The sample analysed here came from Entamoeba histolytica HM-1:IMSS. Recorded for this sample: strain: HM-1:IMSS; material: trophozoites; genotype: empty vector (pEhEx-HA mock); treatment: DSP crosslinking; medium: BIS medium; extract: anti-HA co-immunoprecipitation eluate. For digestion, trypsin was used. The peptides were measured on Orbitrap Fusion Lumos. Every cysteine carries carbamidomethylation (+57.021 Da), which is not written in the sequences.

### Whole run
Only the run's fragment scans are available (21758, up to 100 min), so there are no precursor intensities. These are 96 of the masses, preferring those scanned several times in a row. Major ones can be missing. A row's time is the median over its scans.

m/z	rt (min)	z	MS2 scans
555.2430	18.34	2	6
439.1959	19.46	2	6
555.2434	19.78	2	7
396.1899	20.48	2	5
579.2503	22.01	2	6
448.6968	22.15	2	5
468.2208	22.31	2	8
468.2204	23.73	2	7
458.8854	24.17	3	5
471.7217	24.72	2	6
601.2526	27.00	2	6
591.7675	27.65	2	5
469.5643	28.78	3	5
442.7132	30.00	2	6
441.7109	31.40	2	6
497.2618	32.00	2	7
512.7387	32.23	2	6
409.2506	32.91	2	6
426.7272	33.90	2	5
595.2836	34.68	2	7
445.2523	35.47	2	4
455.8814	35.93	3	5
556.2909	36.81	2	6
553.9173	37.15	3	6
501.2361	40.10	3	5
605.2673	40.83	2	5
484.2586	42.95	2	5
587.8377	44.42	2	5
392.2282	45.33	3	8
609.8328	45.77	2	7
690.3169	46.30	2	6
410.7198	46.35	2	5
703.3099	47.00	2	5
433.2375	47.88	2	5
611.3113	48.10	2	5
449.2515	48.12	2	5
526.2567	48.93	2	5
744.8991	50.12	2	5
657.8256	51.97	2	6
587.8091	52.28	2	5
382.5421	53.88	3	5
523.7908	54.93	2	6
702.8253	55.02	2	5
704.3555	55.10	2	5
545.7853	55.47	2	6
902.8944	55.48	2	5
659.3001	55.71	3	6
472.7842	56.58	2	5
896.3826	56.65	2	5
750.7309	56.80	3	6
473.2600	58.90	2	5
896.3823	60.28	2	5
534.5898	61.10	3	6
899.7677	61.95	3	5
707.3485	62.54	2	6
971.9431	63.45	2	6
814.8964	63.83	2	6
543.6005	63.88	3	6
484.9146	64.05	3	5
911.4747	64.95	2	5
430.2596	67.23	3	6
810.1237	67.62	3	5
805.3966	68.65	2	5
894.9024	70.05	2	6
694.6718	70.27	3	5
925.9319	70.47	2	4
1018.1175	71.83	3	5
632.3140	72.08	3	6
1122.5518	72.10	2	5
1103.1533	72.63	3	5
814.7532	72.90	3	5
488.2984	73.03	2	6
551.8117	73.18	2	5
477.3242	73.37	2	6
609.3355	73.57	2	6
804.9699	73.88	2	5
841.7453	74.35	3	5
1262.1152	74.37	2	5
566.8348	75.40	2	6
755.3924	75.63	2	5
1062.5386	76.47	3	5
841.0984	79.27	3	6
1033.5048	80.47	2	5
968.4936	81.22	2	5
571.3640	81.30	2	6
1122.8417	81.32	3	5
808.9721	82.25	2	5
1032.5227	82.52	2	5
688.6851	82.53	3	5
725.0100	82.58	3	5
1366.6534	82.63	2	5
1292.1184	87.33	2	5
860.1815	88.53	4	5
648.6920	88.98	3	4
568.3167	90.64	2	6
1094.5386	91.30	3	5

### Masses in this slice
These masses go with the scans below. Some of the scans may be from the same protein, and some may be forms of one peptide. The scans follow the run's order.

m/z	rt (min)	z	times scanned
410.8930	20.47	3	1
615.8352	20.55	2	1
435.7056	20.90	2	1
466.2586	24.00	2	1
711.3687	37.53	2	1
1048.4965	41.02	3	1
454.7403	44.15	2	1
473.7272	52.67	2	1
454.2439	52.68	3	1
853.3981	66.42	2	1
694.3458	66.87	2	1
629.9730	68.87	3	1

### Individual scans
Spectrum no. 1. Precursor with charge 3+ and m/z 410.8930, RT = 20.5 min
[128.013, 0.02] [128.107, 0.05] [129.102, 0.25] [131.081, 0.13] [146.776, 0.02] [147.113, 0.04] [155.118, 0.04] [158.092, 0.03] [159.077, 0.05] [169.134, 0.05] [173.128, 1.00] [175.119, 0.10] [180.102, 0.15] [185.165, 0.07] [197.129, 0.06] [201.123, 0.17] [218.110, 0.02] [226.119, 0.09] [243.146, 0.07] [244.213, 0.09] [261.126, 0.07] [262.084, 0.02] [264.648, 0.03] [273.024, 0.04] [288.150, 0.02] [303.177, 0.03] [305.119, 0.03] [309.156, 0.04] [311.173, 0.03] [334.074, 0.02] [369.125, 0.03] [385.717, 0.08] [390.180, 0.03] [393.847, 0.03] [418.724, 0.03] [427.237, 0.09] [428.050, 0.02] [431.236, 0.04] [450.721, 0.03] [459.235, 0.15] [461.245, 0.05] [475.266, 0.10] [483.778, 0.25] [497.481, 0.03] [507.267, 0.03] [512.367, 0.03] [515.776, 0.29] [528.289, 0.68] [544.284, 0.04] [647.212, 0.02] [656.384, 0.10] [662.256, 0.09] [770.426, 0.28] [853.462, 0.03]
Labelled peaks: 175.119 (y1 +R); 303.177 (y2 +Q); 431.236 (y3 +Q); 528.289 (y4 +P); 264.648 (y4(2+)); 656.384 (y5 +K); 770.426 (y6 +N); 385.717 (y6(2+)); 459.235 (y7(2+) +M(ox)); 515.776 (y8(2+) +L); 201.123 (b2 +TV); 461.245 (b4 +LM(ox)); 158.092 (y1-NH3); 853.462 (y7-CH4SO); 427.237 (y7-CH4SO(2+)); 450.721 (y7-NH3(2+)); 483.778 (y8-CH4SO(2+)); 507.267 (y8-NH3(2+)); 173.128 (a2); 226.119 (int(PQ)); 243.146 (int(NK)); 261.126 (int(LM(ox))); 262.084 (int(M(ox)N)); 390.180 (int(M(ox)NK))
Putative IDs:
1. TVLM(ox)NKPQQR (prob. 0.99)

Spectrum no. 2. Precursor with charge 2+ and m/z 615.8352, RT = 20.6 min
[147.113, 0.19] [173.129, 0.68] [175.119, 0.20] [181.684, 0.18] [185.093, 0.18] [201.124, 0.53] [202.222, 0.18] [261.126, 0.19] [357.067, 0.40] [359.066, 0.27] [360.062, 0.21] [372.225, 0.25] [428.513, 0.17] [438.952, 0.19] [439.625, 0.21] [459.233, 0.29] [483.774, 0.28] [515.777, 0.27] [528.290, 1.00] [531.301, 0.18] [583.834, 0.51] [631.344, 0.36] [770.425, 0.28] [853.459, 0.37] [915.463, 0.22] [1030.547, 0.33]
The same neutral mass as scan 1, in a different charge state and at about the same time. Shared peaks include scan 1's b2, y1, y4, y6, y7(2+) and y8(2+).
Labelled peaks: 175.119 (y1 +R); 528.290 (y4 +PQQ); 770.425 (y6 +NK); 459.233 (y7(2+) +M(ox)); 1030.547 (y8 +L); 515.777 (y8(2+)); 201.124 (b2 +TV); 853.459 (y7-CH4SO); 173.129 (a2); 583.834 (precursor-CH4SO(2+)); 261.126 (int(LM(ox)))
Putative IDs:
1. TVLM(ox)NKPQQR (prob. 0.99)

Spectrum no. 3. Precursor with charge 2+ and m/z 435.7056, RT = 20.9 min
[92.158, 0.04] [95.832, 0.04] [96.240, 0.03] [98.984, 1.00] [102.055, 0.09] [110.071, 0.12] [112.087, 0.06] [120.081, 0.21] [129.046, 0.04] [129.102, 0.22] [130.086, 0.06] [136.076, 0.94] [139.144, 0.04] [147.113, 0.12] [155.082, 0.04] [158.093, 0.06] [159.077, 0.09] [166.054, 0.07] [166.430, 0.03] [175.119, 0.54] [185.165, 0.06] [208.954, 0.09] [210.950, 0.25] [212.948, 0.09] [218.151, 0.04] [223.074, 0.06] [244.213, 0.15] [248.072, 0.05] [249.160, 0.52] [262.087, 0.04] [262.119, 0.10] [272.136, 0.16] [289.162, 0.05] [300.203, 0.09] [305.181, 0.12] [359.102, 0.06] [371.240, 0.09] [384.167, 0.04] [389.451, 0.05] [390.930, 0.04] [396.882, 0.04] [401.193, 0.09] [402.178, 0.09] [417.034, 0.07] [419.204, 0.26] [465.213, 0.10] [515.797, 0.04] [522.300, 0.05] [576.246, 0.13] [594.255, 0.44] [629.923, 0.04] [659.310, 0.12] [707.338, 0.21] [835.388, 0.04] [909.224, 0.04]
Labelled peaks: 147.113 (y1 +K); 218.151 (y2 +A); 305.181 (y3 +S); 465.213 (y4 +C); 594.255 (y5 +E); 707.338 (y6 +I); 129.102 (y1-H2O); 130.086 (y1-NH3); 576.246 (y5-H2O); 249.160 (a2); 102.055 (imm(E)); 136.076 (imm(Y))
Putative IDs:
1. YIECSAK (prob. 0.65)
2. YLECSAK (prob. 0.30)
Leucine and isoleucine cannot be told apart here.

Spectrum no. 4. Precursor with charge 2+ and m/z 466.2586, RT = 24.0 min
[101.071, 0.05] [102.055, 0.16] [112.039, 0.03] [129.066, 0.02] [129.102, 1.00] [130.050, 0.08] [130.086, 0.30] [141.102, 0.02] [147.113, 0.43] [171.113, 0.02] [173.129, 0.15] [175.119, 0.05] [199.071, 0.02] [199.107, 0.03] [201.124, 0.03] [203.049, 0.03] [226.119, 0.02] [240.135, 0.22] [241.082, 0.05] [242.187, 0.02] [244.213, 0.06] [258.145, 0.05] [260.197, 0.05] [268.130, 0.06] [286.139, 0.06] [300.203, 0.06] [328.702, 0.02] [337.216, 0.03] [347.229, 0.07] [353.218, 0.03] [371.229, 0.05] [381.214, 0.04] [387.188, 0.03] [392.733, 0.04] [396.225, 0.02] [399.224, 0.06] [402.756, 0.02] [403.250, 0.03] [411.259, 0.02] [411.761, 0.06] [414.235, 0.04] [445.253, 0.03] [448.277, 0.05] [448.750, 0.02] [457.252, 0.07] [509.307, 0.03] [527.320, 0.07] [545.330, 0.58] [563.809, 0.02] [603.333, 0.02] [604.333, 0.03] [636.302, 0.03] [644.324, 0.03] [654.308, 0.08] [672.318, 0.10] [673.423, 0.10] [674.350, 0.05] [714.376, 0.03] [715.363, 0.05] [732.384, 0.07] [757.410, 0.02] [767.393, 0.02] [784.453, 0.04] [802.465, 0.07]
Labelled peaks: 147.113 (y1 +K); 260.197 (y2 +I); 347.229 (y3 +S); 448.277 (y4 +T); 545.330 (y5 +P); 673.423 (y6 +K); 337.216 (y6(2+)); 802.465 (y7 +E); 130.050 (b1 +(ac)-S); 387.188 (b3 +EK); 672.318 (b6 +PTS); 129.102 (y1-H2O); 130.086 (y1-NH3); 242.187 (y2-H2O); 527.320 (y5-H2O); 328.702 (y6-NH3(2+)); 784.453 (y7-H2O); 392.733 (y7-H2O(2+)); 241.082 (b2-H2O); 654.308 (b6-H2O); 767.393 (b7-H2O); 102.055 (a1); 644.324 (a6); 457.252 (precursor-H2O(2+)); 171.113 (int(PT-CO)); 173.129 (int(SI-CO)); 199.107 (int(PT)); 201.124 (int(SI)); 240.135 (int(EK-H2O)); 258.145 (int(EK)); 268.130 (int(PTS-H2O)); 286.139 (int(PTS)); 399.224 (int(PTSI)); 414.235 (int(KPTS))
Putative IDs:
1. (ac)-SEKPTSIK (prob. 0.99)

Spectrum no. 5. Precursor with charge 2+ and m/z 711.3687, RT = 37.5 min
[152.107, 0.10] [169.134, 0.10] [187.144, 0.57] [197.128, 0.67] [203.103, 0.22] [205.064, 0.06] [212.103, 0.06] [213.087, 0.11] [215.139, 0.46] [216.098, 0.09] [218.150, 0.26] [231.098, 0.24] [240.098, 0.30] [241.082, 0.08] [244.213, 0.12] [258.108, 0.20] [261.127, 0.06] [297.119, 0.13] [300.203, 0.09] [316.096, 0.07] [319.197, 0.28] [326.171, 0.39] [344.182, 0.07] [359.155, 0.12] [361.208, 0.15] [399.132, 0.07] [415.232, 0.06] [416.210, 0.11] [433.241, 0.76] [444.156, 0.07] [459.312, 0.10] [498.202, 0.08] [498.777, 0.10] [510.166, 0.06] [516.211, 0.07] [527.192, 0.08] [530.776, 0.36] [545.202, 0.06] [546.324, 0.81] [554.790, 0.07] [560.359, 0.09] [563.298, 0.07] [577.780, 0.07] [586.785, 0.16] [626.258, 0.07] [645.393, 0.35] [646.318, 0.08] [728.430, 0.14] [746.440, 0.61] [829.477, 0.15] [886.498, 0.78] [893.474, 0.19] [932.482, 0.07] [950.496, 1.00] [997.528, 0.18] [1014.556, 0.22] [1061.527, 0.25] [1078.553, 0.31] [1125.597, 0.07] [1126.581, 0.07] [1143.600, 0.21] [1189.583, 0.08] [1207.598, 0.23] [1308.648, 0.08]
Labelled peaks: 218.150 (y2 +AK); 319.197 (y3 +T); 433.241 (y4 +N); 546.324 (y5 +I); 645.393 (y6 +V); 746.440 (y7 +T); 893.474 (y8 +M(ox)); 950.496 (y9 +G); 1078.553 (y10 +Q); 1207.598 (y11 +E); 1308.648 (y12 +T); 215.139 (b2 +LT); 344.182 (b3 +E); 415.232 (y4-H2O); 416.210 (y4-NH3); 728.430 (y7-H2O); 829.477 (y8-CH4SO); 886.498 (y9-CH4SO); 932.482 (y9-H2O); 1014.556 (y10-CH4SO); 1061.527 (y10-NH3); 530.776 (y10-H2O(2+)); 1143.600 (y11-CH4SO); 1189.583 (y11-H2O); 646.318 (y12-NH3(2+)); 197.128 (b2-H2O); 326.171 (b3-H2O); 187.144 (a2); 203.103 (int(TE-CO)); 205.064 (int(GM(ox))); 213.087 (int(TE-H2O)); 216.098 (int(NT)); 231.098 (int(TE)); 240.098 (int(EQ-H2O)); 258.108 (int(EQ)); 359.155 (int(TEQ))
Putative IDs:
1. LTEQGM(ox)TVINTAK (prob. 0.99)

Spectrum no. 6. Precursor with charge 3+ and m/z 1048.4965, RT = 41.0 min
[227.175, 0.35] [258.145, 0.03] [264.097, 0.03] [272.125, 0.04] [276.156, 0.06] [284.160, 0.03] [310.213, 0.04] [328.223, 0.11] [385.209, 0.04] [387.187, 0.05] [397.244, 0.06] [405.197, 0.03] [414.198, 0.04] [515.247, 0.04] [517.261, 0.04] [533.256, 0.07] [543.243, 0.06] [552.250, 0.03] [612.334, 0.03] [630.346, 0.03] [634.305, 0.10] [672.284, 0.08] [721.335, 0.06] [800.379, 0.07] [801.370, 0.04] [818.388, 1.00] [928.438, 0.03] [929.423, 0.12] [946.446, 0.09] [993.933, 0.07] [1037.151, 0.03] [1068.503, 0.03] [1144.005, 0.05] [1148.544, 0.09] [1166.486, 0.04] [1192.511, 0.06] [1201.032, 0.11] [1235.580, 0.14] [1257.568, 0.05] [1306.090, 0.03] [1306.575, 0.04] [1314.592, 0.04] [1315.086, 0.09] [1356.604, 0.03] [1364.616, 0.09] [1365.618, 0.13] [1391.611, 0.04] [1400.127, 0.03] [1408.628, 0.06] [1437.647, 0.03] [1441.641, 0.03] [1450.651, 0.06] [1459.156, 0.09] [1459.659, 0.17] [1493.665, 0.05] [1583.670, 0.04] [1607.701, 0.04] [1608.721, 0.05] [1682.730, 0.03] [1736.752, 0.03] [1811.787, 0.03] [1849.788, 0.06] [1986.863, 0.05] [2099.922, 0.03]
Labelled peaks: 276.156 (y2 +EK); 405.197 (y3 +E); 533.256 (y4 +Q); 634.305 (y5 +T); 721.335 (y6 +S); 818.388 (y7 +P); 946.446 (y8 +Q); 1148.544 (y10 +TT); 1235.580 (y11 +S); 1364.616 (y12 +E); 1493.665 (y13 +E); 1607.701 (y14 +N); 1849.788 (y16 +NQ); 1986.863 (y17 +H); 993.933 (y17(2+)); 1144.005 (y20(2+) +SNV); 1201.032 (y21(2+) +N); 1257.568 (y22(2+) +L); 1314.592 (y23(2+) +N); 1408.628 (y25(2+) +ST); 1459.156 (y26(2+) +T); 227.175 (b2 +LL); 328.223 (b3 +T); 630.346 (b6 +STN); 258.145 (y2-H2O); 387.187 (y3-H2O); 515.247 (y4-H2O); 800.379 (y7-H2O); 801.370 (y7-NH3); 928.438 (y8-H2O); 929.423 (y8-NH3); 1192.511 (y21-NH3(2+)); 1356.604 (y24-NH3(2+)); 1400.127 (y25-NH3(2+)); 1450.651 (y26-NH3(2+)); 310.213 (b3-H2O); 397.244 (b4-H2O); 612.334 (b6-H2O); 414.198 (int(TQPS)); 543.243 (int(PSTQE)); 672.284 (int(PSTQEE)); 1315.086 (y23(2+) iso1); 1365.618 (y12 iso1); 1459.659 (y26(2+) iso1)
Putative IDs:
1. LLTSTNLNSNVHNQNEESTTQPSTQEEK (prob. 0.99)

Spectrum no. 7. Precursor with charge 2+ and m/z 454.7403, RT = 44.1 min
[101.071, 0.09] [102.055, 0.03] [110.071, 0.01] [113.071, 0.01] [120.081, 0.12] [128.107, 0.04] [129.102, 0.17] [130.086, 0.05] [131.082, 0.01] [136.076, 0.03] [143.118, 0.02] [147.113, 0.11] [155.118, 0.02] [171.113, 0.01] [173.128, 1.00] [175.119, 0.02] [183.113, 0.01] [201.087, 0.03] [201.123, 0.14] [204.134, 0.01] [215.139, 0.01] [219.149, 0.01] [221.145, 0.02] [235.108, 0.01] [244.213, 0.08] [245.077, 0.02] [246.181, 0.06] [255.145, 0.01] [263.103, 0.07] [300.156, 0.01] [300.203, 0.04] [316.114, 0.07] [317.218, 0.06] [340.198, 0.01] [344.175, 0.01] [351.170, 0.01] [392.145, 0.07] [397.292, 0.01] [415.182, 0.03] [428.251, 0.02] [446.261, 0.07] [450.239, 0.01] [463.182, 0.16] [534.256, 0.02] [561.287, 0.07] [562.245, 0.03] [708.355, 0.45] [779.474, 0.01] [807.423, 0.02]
Labelled peaks: 147.113 (y1 +K); 246.181 (y2 +V); 317.218 (y3 +A); 446.261 (y4 +E); 561.287 (y5 +D); 708.355 (y6 +F); 807.423 (y7 +V); 201.123 (b2 +TV); 129.102 (y1-H2O); 130.086 (y1-NH3); 428.251 (y4-H2O); 183.113 (b2-H2O); 173.128 (a2); 143.118 (int(AV-CO)); 171.113 (int(AV)); 201.087 (int(EA)); 235.108 (int(FD-CO)); 245.077 (int(DE)); 263.103 (int(FD)); 300.156 (int(EAV)); 316.114 (int(DEA)); 392.145 (int(FDE)); 415.182 (int(DEAV)); 463.182 (int(FDEA)); 102.055 (imm(E)); 120.081 (imm(F))
Putative IDs:
1. TVFDEAVK (prob. 0.99)

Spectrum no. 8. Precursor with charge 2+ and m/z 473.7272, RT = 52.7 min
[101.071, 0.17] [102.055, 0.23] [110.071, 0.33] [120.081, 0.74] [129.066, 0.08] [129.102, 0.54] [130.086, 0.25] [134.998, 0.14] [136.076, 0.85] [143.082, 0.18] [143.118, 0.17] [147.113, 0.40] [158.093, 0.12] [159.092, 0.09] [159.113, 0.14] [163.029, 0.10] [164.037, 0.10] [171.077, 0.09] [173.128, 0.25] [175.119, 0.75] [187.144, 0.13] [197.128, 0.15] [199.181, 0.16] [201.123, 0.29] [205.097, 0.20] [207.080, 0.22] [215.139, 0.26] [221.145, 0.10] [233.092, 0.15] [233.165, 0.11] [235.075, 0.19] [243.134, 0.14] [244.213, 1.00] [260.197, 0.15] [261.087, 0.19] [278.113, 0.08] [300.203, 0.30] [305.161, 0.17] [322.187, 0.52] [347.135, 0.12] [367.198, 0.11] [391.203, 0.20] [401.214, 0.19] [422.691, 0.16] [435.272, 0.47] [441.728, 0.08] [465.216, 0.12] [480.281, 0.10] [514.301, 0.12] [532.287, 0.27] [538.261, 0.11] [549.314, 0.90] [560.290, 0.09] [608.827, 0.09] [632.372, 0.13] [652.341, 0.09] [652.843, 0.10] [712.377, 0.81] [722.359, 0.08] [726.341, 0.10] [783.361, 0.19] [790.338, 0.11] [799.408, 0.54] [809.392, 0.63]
Labelled peaks: 175.119 (y1 +R); 322.187 (y2 +F); 435.272 (y3 +I); 549.314 (y4 +N); 712.377 (y5 +Y); 799.408 (y6 +S); 235.075 (b2 +M(ox)S); 158.093 (y1-NH3); 305.161 (y2-NH3); 532.287 (y4-NH3); 391.203 (y6-H2O(2+)); 171.077 (b2-CH4SO); 207.080 (a2); 441.728 (precursor-CH4SO(2+)); 465.216 (precursor-NH3(2+)); 278.113 (int(YN)); 120.081 (imm(F)); 136.076 (imm(Y))
Putative IDs:
1. M(ox)SYNIFR (prob. 0.99)

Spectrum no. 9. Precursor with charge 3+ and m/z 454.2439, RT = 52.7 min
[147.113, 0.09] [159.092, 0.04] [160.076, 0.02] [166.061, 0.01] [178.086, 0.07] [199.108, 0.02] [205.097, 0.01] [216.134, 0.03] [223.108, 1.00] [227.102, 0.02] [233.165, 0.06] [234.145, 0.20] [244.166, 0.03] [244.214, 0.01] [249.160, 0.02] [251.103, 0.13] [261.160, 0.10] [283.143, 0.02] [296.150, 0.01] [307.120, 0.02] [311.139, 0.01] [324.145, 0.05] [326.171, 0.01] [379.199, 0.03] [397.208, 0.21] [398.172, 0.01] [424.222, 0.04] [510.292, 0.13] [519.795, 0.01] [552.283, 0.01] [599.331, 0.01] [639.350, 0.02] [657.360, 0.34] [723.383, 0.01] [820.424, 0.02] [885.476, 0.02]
Labelled peaks: 147.113 (y1 +K); 244.166 (y2 +P); 599.331 (y5 +HFA); 324.145 (b2 +WH); 510.292 (y9-H2O(2+)); 296.150 (a2); 159.092 (imm(W))
Putative IDs:
1. WHPEVIHFAPK (prob. 0.90)

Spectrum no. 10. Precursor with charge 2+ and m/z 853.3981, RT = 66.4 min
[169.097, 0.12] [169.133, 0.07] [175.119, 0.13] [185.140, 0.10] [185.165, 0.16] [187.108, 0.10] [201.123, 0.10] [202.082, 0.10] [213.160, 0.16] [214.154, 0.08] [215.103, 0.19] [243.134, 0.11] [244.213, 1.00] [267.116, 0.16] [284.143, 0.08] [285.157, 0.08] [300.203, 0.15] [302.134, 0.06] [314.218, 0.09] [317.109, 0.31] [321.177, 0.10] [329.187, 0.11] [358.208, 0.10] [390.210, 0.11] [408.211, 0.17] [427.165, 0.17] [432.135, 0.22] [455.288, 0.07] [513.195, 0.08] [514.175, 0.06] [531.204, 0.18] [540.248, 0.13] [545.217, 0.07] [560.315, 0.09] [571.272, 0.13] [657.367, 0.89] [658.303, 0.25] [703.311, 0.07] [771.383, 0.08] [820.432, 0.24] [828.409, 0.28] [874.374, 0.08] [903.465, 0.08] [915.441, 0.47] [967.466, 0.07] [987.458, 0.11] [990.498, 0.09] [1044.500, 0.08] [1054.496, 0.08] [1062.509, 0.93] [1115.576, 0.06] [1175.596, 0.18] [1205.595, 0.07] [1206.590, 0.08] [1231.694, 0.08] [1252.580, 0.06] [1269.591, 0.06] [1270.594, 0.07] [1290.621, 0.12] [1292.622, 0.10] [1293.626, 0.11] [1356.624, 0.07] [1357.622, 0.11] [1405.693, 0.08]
Labelled peaks: 321.177 (y3 +SSK); 408.211 (y4 +S); 571.272 (y5 +Y); 658.303 (y6 +S); 771.383 (y7 +L); 828.409 (y8 +G); 915.441 (y9 +S); 1062.509 (y10 +F); 1175.596 (y11 +I); 1290.621 (y12 +D); 215.103 (b2 +VD); 302.134 (b3 +S); 531.204 (b5 +ND); 1044.500 (y10-H2O); 513.195 (b5-H2O); 514.175 (b5-NH3); 187.108 (a2); 317.109 (int(DSN)); 432.135 (int(DSND))
Putative IDs:
1. VDSNDIFSGLSYSSSK (prob. 0.99)

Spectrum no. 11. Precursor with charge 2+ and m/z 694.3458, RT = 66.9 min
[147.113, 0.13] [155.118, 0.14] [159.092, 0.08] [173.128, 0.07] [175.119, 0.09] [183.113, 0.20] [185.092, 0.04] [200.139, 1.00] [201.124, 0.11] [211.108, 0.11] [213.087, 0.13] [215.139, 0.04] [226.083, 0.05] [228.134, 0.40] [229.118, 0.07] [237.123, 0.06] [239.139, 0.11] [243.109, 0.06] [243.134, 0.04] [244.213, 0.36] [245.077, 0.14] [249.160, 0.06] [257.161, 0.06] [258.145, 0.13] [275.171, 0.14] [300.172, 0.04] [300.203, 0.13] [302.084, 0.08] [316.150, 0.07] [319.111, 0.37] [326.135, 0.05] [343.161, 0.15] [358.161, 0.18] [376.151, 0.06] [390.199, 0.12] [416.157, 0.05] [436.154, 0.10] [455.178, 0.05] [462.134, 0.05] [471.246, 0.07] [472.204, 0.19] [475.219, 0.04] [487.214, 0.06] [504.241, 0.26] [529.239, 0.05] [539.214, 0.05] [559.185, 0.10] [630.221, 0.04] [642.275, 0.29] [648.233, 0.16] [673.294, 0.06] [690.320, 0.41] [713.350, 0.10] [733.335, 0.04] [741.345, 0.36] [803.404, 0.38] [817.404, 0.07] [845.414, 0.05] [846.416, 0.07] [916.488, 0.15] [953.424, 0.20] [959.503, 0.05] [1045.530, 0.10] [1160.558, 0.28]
Labelled peaks: 147.113 (y1 +K); 275.171 (y2 +Q); 390.199 (y3 +D); 504.241 (y4 +N); 690.320 (y5 +W); 803.404 (y6 +L); 916.488 (y7 +I); 1045.530 (y8 +E); 1160.558 (y9 +D); 228.134 (b2 +NL); 343.161 (b3 +D); 472.204 (b4 +E); 257.161 (y2-H2O); 258.145 (y2-NH3); 487.214 (y4-NH3); 673.294 (y5-NH3); 211.108 (b2-NH3); 326.135 (b3-NH3); 455.178 (b4-NH3); 200.139 (a2); 201.124 (int(LD-CO)); 215.139 (int(EI-CO)); 229.118 (int(LD)); 243.134 (int(EI)); 245.077 (int(DE)); 300.172 (int(LW)); 358.161 (int(LDE)); 416.157 (int(WND)); 471.246 (int(LDEI)); 529.239 (int(LWND)); 159.092 (imm(W))
Putative IDs:
1. NLDEILWNDQK (prob. 0.99)

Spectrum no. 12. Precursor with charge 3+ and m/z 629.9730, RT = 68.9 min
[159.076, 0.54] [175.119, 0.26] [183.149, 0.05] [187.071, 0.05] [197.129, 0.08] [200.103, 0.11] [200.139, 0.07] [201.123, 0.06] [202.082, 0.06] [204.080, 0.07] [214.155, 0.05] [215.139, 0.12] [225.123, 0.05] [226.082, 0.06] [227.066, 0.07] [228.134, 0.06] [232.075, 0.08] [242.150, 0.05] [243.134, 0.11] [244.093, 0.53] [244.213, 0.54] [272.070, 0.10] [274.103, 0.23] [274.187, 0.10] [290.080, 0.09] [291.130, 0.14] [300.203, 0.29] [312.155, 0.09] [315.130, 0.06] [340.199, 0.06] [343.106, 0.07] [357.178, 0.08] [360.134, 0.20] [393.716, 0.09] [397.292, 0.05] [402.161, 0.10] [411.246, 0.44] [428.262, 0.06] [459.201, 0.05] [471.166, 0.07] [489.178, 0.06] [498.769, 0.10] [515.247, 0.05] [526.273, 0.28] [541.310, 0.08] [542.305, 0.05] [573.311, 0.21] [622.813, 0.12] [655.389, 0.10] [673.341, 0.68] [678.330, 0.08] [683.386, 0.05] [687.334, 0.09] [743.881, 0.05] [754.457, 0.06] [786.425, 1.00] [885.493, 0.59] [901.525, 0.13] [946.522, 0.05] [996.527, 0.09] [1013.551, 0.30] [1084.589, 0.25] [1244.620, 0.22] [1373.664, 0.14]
Labelled peaks: 175.119 (y1 +R); 274.187 (y2 +V); 411.246 (y3 +H); 526.273 (y4 +D); 673.341 (y5 +F); 786.425 (y6 +L); 393.716 (y6(2+)); 885.493 (y7 +V); 1013.551 (y8 +Q); 1084.589 (y9 +A); 1244.620 (y10 +C); 622.813 (y10(2+)); 1373.664 (y11 +E); 687.334 (y11(2+)); 743.881 (y12(2+) +L); 159.076 (b2 +SA); 274.103 (b3 +D); 402.161 (b4 +Q); 515.247 (b5 +L); 996.527 (y8-NH3); 498.769 (y8-NH3(2+)); 678.330 (y11-H2O(2+)); 187.071 (int(AD)); 200.103 (int(AQ)); 200.139 (int(QV-CO)); 204.080 (int(CA-CO)); 214.155 (int(QL-CO)); 215.139 (int(LE-CO)); 225.123 (int(LE-H2O)); 228.134 (int(QV)); 232.075 (int(CA)); 242.150 (int(QL)); 243.134 (int(LE)); 244.093 (int(DQ)); 272.070 (int(EC-H2O)); 290.080 (int(EC)); 315.130 (int(ADQ)); 357.178 (int(DQL)); 360.134 (int(CAQ)); 459.201 (int(CAQV)); 489.178 (int(ECAQ))
Putative IDs:
1. SADQLECAQVLFDHVR (prob. 0.99)

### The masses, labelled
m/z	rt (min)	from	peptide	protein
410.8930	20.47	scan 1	TVLM(ox)NKPQQR	RACC
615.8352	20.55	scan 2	TVLM(ox)NKPQQR	RACC
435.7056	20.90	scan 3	YIECSAK (I or L uncertain)	RACC
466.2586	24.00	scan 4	(ac)-SEKPTSIK	RACC
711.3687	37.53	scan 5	LTEQGM(ox)TVINTAK	RACC
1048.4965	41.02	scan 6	LLTSTNLNSNVHNQNEESTTQPSTQEEK	J domain-containing protein (C4LWB9)
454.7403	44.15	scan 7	TVFDEAVK	RACC
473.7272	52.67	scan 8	M(ox)SYNIFR	J domain-containing protein (C4LWB9)
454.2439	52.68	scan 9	WHPEVIHFAPK	RACC
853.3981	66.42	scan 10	VDSNDIFSGLSYSSSK	J domain-containing protein (C4LWB9)
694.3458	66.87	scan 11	NLDEILWNDQK	J domain-containing protein (C4LWB9)
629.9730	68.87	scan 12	SADQLECAQVLFDHVR	J domain-containing protein (C4LWB9)

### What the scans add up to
- Scans 1, 2, 3, 4, 5, 7 and 9: 6 peptides of Rho-related protein racC (RACC, Q24816). These scans cover residues 2-9, 101-111, 133-145, 158-164 and 171-188 of its 194 residues.
- Scans 6, 8, 10, 11 and 12: 5 peptides of J domain-containing protein (EHI_155700, C4LWB9). These scans cover residues 145-160, 229-256, 338-348 and 383-405 of its 410 residues.